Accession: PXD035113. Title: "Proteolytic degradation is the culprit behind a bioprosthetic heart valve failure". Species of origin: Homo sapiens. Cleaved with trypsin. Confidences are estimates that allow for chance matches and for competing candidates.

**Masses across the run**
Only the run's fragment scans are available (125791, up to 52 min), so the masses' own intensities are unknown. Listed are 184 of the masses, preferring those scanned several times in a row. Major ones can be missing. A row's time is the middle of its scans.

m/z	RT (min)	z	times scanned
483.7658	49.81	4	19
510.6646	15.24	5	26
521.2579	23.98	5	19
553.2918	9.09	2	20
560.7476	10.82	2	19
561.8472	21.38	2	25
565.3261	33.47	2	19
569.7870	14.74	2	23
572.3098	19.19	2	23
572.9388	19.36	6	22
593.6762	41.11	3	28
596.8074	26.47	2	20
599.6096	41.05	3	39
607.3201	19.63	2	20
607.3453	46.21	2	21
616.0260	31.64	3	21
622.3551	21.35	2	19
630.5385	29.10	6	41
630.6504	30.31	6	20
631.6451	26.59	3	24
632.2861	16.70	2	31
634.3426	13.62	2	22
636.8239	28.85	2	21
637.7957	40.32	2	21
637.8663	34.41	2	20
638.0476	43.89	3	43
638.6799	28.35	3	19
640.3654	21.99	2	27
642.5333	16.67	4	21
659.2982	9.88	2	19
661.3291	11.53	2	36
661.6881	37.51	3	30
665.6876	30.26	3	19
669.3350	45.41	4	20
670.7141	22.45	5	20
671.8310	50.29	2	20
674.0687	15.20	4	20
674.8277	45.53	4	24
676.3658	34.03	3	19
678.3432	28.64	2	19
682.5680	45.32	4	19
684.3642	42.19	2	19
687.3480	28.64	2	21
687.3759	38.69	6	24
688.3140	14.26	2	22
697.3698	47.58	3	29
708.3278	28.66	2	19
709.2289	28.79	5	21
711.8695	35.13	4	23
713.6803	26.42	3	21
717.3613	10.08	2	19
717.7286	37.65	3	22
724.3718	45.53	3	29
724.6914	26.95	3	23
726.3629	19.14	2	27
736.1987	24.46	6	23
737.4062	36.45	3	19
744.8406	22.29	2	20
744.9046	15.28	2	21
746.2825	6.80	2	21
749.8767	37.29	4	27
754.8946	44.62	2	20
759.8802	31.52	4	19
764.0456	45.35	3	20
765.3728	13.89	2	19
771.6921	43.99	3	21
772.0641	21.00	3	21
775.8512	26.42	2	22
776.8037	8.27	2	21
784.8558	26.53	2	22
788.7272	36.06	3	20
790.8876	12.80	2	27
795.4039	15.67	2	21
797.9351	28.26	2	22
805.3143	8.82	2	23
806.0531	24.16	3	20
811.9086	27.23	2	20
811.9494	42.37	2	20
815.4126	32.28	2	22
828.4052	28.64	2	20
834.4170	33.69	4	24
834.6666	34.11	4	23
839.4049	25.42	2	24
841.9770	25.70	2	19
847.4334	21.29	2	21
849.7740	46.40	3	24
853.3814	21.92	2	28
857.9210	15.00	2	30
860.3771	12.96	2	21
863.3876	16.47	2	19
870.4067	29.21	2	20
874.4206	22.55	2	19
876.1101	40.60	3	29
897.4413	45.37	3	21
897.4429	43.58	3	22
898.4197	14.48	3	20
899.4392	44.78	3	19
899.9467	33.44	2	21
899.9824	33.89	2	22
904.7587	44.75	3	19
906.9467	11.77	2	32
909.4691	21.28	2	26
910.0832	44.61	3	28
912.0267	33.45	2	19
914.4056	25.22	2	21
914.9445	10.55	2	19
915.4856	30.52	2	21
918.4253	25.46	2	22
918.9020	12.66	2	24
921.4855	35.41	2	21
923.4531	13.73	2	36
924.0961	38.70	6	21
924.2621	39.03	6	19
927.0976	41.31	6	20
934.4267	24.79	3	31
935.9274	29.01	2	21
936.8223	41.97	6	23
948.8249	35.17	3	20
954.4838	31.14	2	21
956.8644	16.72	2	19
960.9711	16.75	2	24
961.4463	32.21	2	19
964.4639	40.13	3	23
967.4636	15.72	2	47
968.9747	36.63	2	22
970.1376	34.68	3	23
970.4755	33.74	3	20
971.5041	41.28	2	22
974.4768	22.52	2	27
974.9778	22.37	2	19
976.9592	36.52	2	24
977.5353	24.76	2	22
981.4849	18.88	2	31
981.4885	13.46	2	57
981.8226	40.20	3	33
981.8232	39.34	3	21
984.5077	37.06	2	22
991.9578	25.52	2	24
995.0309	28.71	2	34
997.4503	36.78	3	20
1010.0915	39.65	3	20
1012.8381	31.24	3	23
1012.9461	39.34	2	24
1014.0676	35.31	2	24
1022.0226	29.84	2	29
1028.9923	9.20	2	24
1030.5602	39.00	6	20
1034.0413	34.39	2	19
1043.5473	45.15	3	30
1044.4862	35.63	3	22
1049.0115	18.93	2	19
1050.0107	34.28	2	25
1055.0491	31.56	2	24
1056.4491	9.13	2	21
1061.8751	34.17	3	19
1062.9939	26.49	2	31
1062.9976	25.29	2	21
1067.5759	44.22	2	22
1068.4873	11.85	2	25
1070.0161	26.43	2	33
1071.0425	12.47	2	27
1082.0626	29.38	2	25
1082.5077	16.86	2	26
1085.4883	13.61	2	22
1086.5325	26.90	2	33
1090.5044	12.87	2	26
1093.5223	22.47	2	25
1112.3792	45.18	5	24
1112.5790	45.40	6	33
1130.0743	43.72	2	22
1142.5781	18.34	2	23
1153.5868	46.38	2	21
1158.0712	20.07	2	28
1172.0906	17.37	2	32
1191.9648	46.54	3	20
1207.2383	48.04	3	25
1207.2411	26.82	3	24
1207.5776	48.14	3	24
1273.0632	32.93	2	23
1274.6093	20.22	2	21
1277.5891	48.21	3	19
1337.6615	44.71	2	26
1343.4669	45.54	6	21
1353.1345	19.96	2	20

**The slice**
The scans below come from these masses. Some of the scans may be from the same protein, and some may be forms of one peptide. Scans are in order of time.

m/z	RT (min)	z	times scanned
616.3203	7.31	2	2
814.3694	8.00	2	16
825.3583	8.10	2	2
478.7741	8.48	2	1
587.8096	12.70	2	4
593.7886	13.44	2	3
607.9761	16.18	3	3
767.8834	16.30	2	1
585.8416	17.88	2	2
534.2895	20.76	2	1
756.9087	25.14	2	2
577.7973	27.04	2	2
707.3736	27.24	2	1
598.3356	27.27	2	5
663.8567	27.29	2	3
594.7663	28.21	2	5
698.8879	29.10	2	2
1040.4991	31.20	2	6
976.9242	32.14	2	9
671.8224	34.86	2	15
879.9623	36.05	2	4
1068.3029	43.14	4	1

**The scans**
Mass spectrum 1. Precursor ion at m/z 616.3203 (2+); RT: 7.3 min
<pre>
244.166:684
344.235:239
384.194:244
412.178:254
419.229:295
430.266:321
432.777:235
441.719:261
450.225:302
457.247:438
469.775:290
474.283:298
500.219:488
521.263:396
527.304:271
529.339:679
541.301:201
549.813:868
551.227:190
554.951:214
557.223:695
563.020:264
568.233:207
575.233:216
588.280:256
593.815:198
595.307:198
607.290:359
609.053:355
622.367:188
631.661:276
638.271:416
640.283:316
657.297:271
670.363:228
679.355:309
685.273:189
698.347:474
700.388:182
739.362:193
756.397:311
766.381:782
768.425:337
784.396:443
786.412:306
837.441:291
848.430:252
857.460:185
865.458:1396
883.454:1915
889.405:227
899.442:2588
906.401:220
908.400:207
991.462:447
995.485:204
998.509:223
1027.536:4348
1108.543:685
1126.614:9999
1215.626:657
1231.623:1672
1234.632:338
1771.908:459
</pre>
Matched peaks:
* 244.166 = y2
* 430.266 = y4
* 529.339 = y5
* 457.247 = b4
* 588.280 = b5
* 889.405 = b8
Interpretation: [+57.0215]-VKGDMDVSVPK, very low; VK[+57.0215]GDMDVSVPK, very low
The doubt is over which residue is modified.

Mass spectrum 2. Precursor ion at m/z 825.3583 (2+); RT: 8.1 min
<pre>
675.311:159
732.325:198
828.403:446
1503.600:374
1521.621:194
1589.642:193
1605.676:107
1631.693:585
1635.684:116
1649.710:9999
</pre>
Matched peaks:
* 732.325 = y12 2+
* 1503.600 = b13
* 1649.710 = p
Interpretation: ADDKETC[+57.0215]FAEEGKK plus a sodium ion in place of a proton (+21.982 Da), site not determined, low

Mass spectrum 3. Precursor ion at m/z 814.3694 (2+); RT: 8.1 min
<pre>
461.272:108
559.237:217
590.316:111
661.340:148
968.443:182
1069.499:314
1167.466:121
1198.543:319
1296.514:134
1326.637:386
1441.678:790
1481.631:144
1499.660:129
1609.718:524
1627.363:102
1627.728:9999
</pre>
Matched peaks:
* 461.272 = y4
* 590.316 = y5
* 968.443 = y8
* 1069.499 = y9
* 1198.543 = y10
* 1326.637 = y11
* 1441.678 = y12
* 559.237 = b5
* 1167.466 = b10
* 1296.514 = b11
* 1481.631 = b13
* 1627.728 = p
Interpretation: ADDKETC[+57.0215]FAEEGKK, very high

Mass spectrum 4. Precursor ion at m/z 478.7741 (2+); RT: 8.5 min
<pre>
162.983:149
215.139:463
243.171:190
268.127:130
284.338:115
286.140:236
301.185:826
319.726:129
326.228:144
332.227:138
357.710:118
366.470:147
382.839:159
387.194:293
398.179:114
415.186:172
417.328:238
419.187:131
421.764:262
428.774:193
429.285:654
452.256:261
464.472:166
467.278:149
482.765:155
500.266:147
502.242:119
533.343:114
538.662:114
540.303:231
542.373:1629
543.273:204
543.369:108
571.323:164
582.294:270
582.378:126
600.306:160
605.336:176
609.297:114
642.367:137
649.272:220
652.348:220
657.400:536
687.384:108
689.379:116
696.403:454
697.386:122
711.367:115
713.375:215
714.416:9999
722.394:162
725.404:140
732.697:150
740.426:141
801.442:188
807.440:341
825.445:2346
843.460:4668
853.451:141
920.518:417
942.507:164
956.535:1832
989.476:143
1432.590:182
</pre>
Matched peaks:
* 301.185 = y3
* 429.285 = y4
* 542.373 = y5
* 657.400 = y6
* 714.416 = y7
* 357.710 = y7 2+
* 843.460 = y8
* 415.186 = b4
* 713.375 = b7
* 696.403 = y7-H2O
* 697.386 = y7-NH3
* 825.445 = y8-H2O
* 215.139 = a2
* 286.140 = int. GDL
Interpretation: LEGDLKGPK, low; IEGDLKGPK, low
I/L variants: identical fragment masses.

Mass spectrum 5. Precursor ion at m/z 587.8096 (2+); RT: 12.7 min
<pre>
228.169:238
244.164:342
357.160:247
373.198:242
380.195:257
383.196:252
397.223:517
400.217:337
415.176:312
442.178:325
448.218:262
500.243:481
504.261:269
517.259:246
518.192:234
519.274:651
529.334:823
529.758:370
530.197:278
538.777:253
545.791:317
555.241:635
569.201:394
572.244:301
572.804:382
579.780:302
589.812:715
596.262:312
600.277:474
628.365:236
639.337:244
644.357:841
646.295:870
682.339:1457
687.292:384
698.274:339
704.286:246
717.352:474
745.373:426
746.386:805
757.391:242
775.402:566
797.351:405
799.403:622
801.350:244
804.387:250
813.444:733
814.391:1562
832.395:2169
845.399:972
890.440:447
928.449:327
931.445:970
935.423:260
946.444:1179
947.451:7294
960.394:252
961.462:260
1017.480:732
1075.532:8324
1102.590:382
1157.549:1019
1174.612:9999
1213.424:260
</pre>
Matched peaks:
* 244.164 = y2
* 529.334 = y5
* 644.357 = y6
* 775.402 = y7
* 890.440 = y8
* 947.451 = y9
* 1075.532 = y10
* 228.169 = b2
* 400.217 = b4
* 646.295 = b6
* 832.395 = b8
* 931.445 = b9
* 757.391 = y7-H2O
* 529.758 = y10-NH3 2+
* 383.196 = b4-NH3
* 814.391 = b8-H2O
* 804.387 = a8
* 1174.612 = p
Interpretation: VKGDMDVSVPK, very high

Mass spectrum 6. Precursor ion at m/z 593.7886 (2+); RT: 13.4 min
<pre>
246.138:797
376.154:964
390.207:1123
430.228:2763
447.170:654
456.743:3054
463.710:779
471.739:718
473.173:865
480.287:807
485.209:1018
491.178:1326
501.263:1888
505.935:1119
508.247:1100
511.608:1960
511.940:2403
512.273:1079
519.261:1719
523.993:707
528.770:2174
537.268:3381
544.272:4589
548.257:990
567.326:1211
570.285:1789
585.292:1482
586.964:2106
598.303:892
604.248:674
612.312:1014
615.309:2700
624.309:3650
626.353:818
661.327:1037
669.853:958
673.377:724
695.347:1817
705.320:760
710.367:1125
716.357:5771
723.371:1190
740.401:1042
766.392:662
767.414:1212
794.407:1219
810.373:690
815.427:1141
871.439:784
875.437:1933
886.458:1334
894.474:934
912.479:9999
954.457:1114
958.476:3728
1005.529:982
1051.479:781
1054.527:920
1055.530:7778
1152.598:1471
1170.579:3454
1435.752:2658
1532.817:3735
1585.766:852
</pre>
Matched peaks:
* 626.353 = y5
* 740.401 = y6
* 871.439 = y7
* 958.476 = y8
* 1055.530 = y9
* 447.170 = b4
* 723.371 = y6-NH3
* 519.261 = y9-H2O 2+
Interpretation: MPSMNIQTHK, very high
Further peaks fit a co-eluting peptide: QDPPSVVVTSHQAPGEK (3+), giving y4 430.228, y5 501.263, y9 954.457, y11 1152.598, y14 1435.752

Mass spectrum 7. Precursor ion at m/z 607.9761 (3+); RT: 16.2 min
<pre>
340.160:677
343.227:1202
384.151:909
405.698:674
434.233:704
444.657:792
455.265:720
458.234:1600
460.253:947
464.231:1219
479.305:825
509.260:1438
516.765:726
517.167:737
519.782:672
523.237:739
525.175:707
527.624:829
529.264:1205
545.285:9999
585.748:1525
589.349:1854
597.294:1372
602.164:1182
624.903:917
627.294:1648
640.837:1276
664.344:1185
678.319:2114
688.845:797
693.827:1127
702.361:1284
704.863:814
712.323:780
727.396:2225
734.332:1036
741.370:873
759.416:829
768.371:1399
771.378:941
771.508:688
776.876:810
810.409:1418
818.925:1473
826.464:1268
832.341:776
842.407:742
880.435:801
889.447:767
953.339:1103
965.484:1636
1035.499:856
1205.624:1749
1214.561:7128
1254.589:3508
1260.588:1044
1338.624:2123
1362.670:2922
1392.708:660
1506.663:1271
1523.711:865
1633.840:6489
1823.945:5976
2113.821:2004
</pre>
Matched peaks:
* 589.349 = y5
* 704.863 = y13 2+
* 1633.840 = y16
* 545.285 = y16 3+
Interpretation: STPGAKGEGPDVHMTLPK, very low

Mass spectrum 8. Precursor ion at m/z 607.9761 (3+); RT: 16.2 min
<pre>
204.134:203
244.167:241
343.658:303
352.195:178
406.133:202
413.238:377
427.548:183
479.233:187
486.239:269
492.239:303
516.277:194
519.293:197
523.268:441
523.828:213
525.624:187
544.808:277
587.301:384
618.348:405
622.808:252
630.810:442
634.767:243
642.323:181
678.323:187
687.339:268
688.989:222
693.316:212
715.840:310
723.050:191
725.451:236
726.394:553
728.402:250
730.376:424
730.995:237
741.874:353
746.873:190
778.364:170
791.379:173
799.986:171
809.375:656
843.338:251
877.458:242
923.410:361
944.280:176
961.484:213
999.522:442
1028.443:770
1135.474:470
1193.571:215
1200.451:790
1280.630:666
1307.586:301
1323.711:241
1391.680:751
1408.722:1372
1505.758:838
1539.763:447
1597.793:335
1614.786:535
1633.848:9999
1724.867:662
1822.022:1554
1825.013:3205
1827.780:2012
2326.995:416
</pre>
Matched peaks:
* 244.167 = y2
* 726.394 = y6
* 413.238 = y7 2+
* 1280.630 = y12
* 1408.722 = y13
* 1633.848 = y16
* 1391.680 = y13-NH3
Interpretation: STPGAKGEGPDVHMTLPK, very low

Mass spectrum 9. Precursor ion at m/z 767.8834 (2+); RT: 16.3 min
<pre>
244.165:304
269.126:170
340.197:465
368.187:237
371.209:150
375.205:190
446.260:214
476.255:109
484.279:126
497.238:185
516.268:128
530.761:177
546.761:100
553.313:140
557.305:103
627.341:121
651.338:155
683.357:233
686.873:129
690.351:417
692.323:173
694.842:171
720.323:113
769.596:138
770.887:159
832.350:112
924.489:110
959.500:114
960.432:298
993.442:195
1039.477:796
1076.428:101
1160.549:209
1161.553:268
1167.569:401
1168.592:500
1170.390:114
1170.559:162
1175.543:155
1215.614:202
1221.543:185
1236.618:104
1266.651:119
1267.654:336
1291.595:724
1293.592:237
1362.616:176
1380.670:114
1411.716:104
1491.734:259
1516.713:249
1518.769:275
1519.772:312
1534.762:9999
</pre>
Matched peaks:
* 244.165 = y2
* 375.205 = y3
* 476.255 = y4
* 690.351 = y6
* 1039.477 = y9
* 1167.569 = y10
* 1266.651 = y11
* 1380.670 = y12
* 269.126 = b3
* 368.187 = b4
* 553.313 = b6
* 960.432 = b9
* 1160.549 = b11
* 1291.595 = b12
* 694.842 = b13 2+
* 557.305 = y5-H2O
* 340.197 = a4
* 1534.762 = p
* 1161.553 = b11 isotope
Interpretation: GPNVKGEYDVTMPK, very high

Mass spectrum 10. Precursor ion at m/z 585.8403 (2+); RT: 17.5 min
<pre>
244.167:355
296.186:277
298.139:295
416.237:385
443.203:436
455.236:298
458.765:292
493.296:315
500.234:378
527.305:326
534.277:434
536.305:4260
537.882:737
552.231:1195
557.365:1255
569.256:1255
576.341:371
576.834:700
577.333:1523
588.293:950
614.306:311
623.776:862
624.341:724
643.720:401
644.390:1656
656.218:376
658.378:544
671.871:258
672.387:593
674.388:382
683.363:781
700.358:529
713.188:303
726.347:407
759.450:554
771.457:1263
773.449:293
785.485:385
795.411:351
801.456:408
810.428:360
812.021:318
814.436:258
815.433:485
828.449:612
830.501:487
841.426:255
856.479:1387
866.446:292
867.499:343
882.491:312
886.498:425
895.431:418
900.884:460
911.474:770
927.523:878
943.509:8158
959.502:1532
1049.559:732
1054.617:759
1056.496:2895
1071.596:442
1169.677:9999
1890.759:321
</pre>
Matched peaks: none made
Interpretation: no confident match

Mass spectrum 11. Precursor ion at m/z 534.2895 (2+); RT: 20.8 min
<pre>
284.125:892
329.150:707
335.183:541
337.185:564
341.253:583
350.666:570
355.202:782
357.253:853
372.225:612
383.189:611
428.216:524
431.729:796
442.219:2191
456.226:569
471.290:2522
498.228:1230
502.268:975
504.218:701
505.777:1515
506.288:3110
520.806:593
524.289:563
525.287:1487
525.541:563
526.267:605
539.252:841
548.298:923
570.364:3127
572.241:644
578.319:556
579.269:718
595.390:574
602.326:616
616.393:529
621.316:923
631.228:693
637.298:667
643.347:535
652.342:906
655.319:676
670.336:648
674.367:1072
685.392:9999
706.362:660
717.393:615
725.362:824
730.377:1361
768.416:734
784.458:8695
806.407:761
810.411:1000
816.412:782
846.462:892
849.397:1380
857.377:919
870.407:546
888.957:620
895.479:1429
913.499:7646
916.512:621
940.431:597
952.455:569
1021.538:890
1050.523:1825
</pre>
Matched peaks:
* 357.253 = y3
* 471.290 = y4
* 570.364 = y5
* 685.392 = y6
* 784.458 = y7
* 913.499 = y8
* 505.777 = y9 2+
* 284.125 = b3
* 383.189 = b4
* 498.228 = b5
* 895.479 = y8-H2O
* 579.269 = b6-H2O
* 806.407 = b8-H2O
* 525.287 = p-H2O 2+
* 428.216 = int. VDVN
Interpretation: GPEVDVNLPK, very high

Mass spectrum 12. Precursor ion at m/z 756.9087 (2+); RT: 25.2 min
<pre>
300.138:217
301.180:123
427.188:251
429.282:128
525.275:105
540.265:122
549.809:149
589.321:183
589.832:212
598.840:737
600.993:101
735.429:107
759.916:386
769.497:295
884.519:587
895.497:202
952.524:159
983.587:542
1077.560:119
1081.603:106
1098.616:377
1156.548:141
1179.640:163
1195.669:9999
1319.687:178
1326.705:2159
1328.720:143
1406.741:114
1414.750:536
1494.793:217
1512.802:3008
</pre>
Matched peaks:
* 429.282 = y4
* 769.497 = y7
* 884.519 = y8
* 983.587 = y9
* 1098.616 = y10
* 549.809 = y10 2+
* 1195.669 = y11
* 1326.705 = y12
* 300.138 = b3-H2O
* 1512.802 = p
* 540.265 = int. PDVDL
Interpretation: VSMPDVDLNLKGPK, very high

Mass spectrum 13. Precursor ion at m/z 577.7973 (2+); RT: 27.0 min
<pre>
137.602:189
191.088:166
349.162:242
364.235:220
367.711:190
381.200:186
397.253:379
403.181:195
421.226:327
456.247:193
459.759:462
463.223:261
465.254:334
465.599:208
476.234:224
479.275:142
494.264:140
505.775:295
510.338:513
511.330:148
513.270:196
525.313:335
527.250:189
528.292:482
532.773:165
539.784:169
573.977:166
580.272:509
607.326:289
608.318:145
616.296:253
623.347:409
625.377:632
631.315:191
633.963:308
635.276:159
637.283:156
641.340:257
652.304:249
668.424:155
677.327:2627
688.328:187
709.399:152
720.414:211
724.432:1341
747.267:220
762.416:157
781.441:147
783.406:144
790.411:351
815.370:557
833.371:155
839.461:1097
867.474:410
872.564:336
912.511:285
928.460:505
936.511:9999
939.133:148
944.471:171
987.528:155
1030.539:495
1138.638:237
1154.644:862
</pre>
Matched peaks:
* 397.253 = y3
* 510.338 = y4
* 724.432 = y6
* 839.461 = y7
* 936.511 = y8
* 459.759 = y8-H2O 2+
* 364.235 = int. LHL
* 677.327 = int. PDVDLH
Interpretation: SMPDVDLHLK, very high

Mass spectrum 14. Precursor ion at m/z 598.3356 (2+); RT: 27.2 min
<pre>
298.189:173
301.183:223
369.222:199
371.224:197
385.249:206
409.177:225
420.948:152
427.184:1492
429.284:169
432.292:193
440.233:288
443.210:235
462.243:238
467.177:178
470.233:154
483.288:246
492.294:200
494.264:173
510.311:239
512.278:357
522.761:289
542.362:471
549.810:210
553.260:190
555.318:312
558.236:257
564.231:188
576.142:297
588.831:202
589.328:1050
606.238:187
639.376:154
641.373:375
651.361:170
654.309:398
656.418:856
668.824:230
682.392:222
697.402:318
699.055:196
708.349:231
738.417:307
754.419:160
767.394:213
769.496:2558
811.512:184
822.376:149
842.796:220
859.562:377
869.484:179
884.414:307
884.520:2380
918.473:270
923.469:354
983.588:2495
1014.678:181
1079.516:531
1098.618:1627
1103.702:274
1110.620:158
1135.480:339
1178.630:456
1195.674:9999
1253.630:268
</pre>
Compared with scan 12, this peptide measures about 317.15 Da lighter. Recurring here: that scan's y4, y7, y8, y9, y10 and y10 2+.
Matched peaks:
* 301.183 = y3
* 429.284 = y4
* 542.362 = y5
* 656.418 = y6
* 769.496 = y7
* 385.249 = y7 2+
* 884.520 = y8
* 983.588 = y9
* 492.294 = y9 2+
* 1098.618 = y10
* 549.810 = y10 2+
* 427.184 = b4
* 654.309 = b6
* 767.394 = b7
* 639.376 = y6-NH3
* 483.288 = y9-H2O 2+
* 409.177 = b4-H2O
* 589.328 = p-H2O 2+
* 1195.674 = p
* 443.210 = int. DVDL
Interpretation: PDVDLNLKGPK, very high

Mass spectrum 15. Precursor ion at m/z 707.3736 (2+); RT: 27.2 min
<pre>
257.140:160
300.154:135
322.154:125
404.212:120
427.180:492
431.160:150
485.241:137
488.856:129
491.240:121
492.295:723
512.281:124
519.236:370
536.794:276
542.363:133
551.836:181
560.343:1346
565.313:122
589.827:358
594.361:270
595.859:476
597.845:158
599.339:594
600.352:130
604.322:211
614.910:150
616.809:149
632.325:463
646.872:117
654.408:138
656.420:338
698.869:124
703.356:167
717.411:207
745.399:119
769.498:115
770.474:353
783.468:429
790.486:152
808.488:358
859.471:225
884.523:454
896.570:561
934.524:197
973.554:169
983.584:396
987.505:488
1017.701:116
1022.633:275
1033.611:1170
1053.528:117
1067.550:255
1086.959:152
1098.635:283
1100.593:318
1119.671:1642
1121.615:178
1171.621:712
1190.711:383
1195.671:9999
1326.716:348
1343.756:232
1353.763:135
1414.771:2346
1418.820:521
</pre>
Against scan 12, this peptide measures about 99.07 Da lighter. Shared peaks include scan 12's y7, y8, y9, y10, y11 and y12.
Matched peaks:
* 542.363 = y5
* 656.420 = y6
* 769.498 = y7
* 884.523 = y8
* 983.584 = y9
* 492.295 = y9 2+
* 1098.635 = y10
* 1195.671 = y11
* 1326.716 = y12
* 431.160 = b4
* 589.827 = y11-NH3 2+
* 698.869 = p-NH3 2+
Interpretation: SMPDVDLNLKGPK, very high

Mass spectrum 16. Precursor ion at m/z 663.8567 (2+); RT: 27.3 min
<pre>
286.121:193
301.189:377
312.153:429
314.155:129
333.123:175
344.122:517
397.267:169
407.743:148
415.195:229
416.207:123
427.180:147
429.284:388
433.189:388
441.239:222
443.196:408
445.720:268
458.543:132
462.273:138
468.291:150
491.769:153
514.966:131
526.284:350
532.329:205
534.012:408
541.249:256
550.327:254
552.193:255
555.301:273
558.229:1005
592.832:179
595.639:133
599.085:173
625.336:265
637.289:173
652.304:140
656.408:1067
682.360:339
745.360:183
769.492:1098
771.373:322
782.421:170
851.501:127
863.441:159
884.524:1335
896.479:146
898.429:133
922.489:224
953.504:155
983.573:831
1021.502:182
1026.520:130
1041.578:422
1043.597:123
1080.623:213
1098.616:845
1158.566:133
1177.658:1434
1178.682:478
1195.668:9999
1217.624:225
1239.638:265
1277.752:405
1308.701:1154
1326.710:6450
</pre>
Against scan 15, the neutral mass is about 87.03 Da lighter. The peaks in common include scan 15's y6, y7, y8, y9, y10 and y11. Moved by the same mass: that scan's b4 to 344.122 (b3 here).
Matched peaks:
* 301.189 = y3
* 429.284 = y4
* 656.408 = y6
* 769.492 = y7
* 884.524 = y8
* 983.573 = y9
* 1098.616 = y10
* 1195.668 = y11
* 344.122 = b3
* 443.196 = b4
* 558.229 = b5
* 898.429 = b8
* 1026.520 = b9
* 1080.623 = y10-H2O
* 1177.658 = y11-H2O
* 1326.710 = p
* 312.153 = int. PDV
* 427.180 = int. PDVD
Interpretation: MPDVDLNLKGPK, very high

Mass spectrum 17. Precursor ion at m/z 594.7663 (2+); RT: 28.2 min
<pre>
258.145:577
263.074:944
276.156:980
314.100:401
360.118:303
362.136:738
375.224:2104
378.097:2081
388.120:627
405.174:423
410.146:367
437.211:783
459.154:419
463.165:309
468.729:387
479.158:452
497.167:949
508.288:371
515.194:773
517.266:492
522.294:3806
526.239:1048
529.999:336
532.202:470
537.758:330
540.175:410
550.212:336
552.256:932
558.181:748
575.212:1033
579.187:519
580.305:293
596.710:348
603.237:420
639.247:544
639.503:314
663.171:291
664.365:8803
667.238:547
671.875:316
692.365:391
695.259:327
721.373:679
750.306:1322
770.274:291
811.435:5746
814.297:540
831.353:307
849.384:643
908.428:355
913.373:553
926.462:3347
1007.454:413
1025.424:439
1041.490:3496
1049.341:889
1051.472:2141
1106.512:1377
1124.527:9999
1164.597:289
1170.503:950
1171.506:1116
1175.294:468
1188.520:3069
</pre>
Matched peaks:
* 276.156 = y2
* 375.224 = y3
* 522.294 = y4
* 664.365 = y6
* 811.435 = y7
* 926.462 = y8
* 1041.490 = y9
* 263.074 = b2
* 378.097 = b3
* 667.238 = b6
* 814.297 = b7
* 913.373 = b8
* 258.145 = y2-H2O
* 314.100 = b3-CH4SO
* 532.202 = b5-CH4SO
* 603.237 = b6-CH4SO
* 750.306 = b7-CH4SO
* 849.384 = b8-CH4SO
* 639.247 = a6
* 1188.520 = p
* 405.174 = int. DFAA
Interpretation: M[+15.9949]DDFAAFVEK, very high

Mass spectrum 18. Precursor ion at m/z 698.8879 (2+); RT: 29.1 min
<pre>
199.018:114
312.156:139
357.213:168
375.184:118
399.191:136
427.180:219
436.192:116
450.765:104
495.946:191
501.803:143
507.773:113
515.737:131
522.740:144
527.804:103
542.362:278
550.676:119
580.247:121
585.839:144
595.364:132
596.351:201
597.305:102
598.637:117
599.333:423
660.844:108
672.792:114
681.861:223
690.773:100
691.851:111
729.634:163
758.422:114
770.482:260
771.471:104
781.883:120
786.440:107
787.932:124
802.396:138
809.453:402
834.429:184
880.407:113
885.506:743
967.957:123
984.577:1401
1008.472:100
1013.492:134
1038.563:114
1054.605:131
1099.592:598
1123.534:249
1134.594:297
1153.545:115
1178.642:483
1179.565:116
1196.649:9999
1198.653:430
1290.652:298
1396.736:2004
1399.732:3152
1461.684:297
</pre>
Matched peaks:
* 542.362 = y5
* 770.482 = y7
* 885.506 = y8
* 984.577 = y9
* 1099.592 = y10
* 1196.649 = y11
* 1178.642 = y11-H2O
* 312.156 = int. PDV
* 357.213 = int. DLK
* 427.180 = int. PDVD
Interpretation: SIPDVDLDLKGPK, low; SLPDVDLDLKGPK, low
I/L variants: identical fragment masses.

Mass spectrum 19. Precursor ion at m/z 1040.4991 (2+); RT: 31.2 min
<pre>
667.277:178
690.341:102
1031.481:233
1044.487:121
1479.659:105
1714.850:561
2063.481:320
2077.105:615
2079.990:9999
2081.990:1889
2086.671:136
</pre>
Matched peaks:
* 1714.850 = y16
* 1031.481 = p-H2O 2+
* 2079.990 = p
Interpretation: FSMPGFKGEGPEVDMNLPK, low

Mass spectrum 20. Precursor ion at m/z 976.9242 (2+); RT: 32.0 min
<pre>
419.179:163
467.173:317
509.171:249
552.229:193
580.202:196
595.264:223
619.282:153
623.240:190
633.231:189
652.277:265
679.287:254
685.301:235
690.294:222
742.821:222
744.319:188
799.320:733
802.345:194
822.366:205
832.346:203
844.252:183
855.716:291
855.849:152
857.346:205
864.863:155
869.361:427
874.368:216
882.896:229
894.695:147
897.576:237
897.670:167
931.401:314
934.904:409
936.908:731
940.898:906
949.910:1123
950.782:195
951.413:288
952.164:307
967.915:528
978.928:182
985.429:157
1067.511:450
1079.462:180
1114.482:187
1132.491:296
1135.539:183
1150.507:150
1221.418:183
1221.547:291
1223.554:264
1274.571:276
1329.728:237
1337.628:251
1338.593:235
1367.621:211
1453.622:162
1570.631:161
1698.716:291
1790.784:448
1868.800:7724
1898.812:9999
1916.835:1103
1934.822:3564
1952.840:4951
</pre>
Matched peaks:
* 985.429 = y6
* 1132.491 = y7
* 1274.571 = y9
* 679.287 = b6
* 742.821 = b13 2+
* 1114.482 = y7-H2O
* 967.915 = p-H2O 2+
* 1952.840 = p
Interpretation: AVMDDFAAFVEKC[+57.0215]C[+57.0215]K[+162.0528], very low

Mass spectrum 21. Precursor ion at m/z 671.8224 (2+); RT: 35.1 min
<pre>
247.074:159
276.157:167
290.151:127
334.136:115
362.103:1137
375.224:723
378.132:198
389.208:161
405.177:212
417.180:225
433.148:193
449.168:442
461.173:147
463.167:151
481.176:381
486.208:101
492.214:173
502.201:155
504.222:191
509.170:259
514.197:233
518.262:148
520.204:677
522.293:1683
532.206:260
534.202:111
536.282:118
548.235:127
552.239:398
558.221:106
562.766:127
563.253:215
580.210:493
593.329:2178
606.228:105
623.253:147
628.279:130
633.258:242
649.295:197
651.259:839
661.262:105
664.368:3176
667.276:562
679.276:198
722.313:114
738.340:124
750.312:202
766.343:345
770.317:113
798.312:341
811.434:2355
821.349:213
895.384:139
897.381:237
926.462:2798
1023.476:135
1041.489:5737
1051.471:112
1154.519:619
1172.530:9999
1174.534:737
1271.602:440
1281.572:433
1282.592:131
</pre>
Compared with scan 17, the neutral mass is about 154.11 Da heavier. Recurring here: that scan's y2, y3, y4, y6, y7, y8 and y9. Moved by the same mass: scan 17's b2 to 417.180 (b4 here), b3 to 532.206 (b5 here), b6 to 821.349 (b8 here).
Matched peaks:
* 276.157 = y2
* 375.224 = y3
* 522.293 = y4
* 593.329 = y5
* 664.368 = y6
* 811.434 = y7
* 926.462 = y8
* 1041.489 = y9
* 1172.530 = y10
* 1271.602 = y11
* 417.180 = b4
* 532.206 = b5
* 679.276 = b6
* 750.312 = b7
* 821.349 = b8
* 1023.476 = y9-H2O
* 1154.519 = y10-H2O
* 514.197 = b5-H2O
* 661.262 = b6-H2O
* 722.313 = a7
* 247.074 = int. MD
* 290.151 = int. FAA
* 362.103 = int. MDD
* 378.132 = int. DDF
* 405.177 = int. DFAA
* 449.168 = int. DDFA
* 461.173 = int. VMDD
* 509.170 = int. MDDF
Interpretation: AVMDDFAAFVEK, very high

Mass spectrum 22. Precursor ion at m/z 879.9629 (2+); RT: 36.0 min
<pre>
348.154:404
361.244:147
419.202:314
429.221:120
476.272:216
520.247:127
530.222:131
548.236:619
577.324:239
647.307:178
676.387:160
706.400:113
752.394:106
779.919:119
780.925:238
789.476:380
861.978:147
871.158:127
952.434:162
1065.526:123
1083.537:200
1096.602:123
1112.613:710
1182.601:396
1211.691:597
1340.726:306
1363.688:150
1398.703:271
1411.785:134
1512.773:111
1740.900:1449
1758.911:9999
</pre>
Matched peaks:
* 1112.613 = y10
* 1211.691 = y11
* 1340.726 = y12
* 779.919 = y14 2+
* 419.202 = b4
* 548.236 = b5
* 647.307 = b6
* 530.222 = b5-H2O
Interpretation: ISMSEVDLNVAAPK[+58.0055]VK, very low

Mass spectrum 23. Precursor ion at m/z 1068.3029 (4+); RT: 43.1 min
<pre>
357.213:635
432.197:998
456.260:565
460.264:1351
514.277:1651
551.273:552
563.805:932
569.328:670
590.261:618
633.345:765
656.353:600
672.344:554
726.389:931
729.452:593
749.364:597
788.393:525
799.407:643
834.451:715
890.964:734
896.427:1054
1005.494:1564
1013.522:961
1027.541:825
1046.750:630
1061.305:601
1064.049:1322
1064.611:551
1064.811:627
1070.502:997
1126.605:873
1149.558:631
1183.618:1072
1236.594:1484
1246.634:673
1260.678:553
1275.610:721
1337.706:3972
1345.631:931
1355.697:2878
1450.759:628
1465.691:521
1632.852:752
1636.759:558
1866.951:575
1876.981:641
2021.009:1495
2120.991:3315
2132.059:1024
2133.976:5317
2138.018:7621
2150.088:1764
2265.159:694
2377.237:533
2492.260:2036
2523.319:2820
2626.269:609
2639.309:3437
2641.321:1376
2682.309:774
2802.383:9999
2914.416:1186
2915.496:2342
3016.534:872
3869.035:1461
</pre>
Matched peaks:
* 2150.088 = y20
* 2377.237 = y22
* 2492.260 = y23
* 1246.634 = y23 2+
* 2639.309 = y24
* 2802.383 = y25
* 2915.496 = y26
* 3016.534 = y27
* 357.213 = b4
* 1027.541 = b10
* 514.277 = b10 2+
* 1126.605 = b11
* 563.805 = b11 2+
* 1183.618 = b12
* 1355.697 = b14
* 1632.852 = y15-NH3
* 2132.059 = y20-H2O
* 1337.706 = b14-H2O
* 726.389 = b15-NH3 2+
* 1064.049 = p-NH3 4+
Interpretation: TGVVKEGDQIVGATIYFDNLQSGEVTQLLNTMGHHTVGLK, high

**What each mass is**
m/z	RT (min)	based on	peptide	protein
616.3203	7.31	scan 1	[+57.0215]-VKGDMDVSVPK (only a guess)	AHNAK, if the peptide is right
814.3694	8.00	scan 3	ADDKETC[+57.0215]FAEEGKK	ALB
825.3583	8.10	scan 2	ADDKETC[+57.0215]FAEEGKK with a sodium ion in place of a proton (+21.982 Da) (unlocalised) (only a guess)	ALB, if the peptide is right
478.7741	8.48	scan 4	LEGDLKGPK (I or L uncertain)	AHNAK
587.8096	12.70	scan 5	VKGDMDVSVPK	AHNAK
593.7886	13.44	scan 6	MPSMNIQTHK	AHNAK
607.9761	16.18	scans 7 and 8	STPGAKGEGPDVHMTLPK (only a guess)	AHNAK, if the peptide is right
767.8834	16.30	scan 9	GPNVKGEYDVTMPK	AHNAK
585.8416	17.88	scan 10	no label	-
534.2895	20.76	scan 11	GPEVDVNLPK	AHNAK
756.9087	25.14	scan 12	VSMPDVDLNLKGPK	AHNAK
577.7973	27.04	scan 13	SMPDVDLHLK	AHNAK
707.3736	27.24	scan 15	SMPDVDLNLKGPK	AHNAK
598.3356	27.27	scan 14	PDVDLNLKGPK	AHNAK
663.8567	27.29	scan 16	MPDVDLNLKGPK	AHNAK
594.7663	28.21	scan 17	M[+15.9949]DDFAAFVEK	ALB
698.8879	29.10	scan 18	SIPDVDLDLKGPK (I or L uncertain)	AHNAK
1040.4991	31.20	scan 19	FSMPGFKGEGPEVDMNLPK (uncertain)	AHNAK, if the peptide is right
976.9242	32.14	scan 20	AVMDDFAAFVEKC[+57.0215]C[+57.0215]K[+162.0528] (only a guess)	ALB, if the peptide is right
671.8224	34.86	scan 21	AVMDDFAAFVEK	ALB
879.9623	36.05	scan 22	ISMSEVDLNVAAPK[+58.0055]VK (only a guess)	AHNAK, if the peptide is right
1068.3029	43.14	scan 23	TGVVKEGDQIVGATIYFDNLQSGEVTQLLNTMGHHTVGLK	AHNAK

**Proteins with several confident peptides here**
- Scans 3, 17 and 21: 3 peptides of Albumin (ALB, P02768). These scans cover residues 570-581 and 585-598 of its 609 residues. Scans 2 and 20 may belong here too.
- Scans 4, 5, 6, 9, 11, 12, 13, 14, 15, 16, 18 and 23: 12 peptides of Neuroblast differentiation-associated protein AHNAK (AHNAK, Q09666). These scans cover residues 46-85, 766-775, 819-842, 971-979, 1068-1080, 1324-1336, 1569-1578, 1667-1677 and 1781-1794 of its 5890 residues. Scans 1, 7, 8, 19 and 22 may belong here too.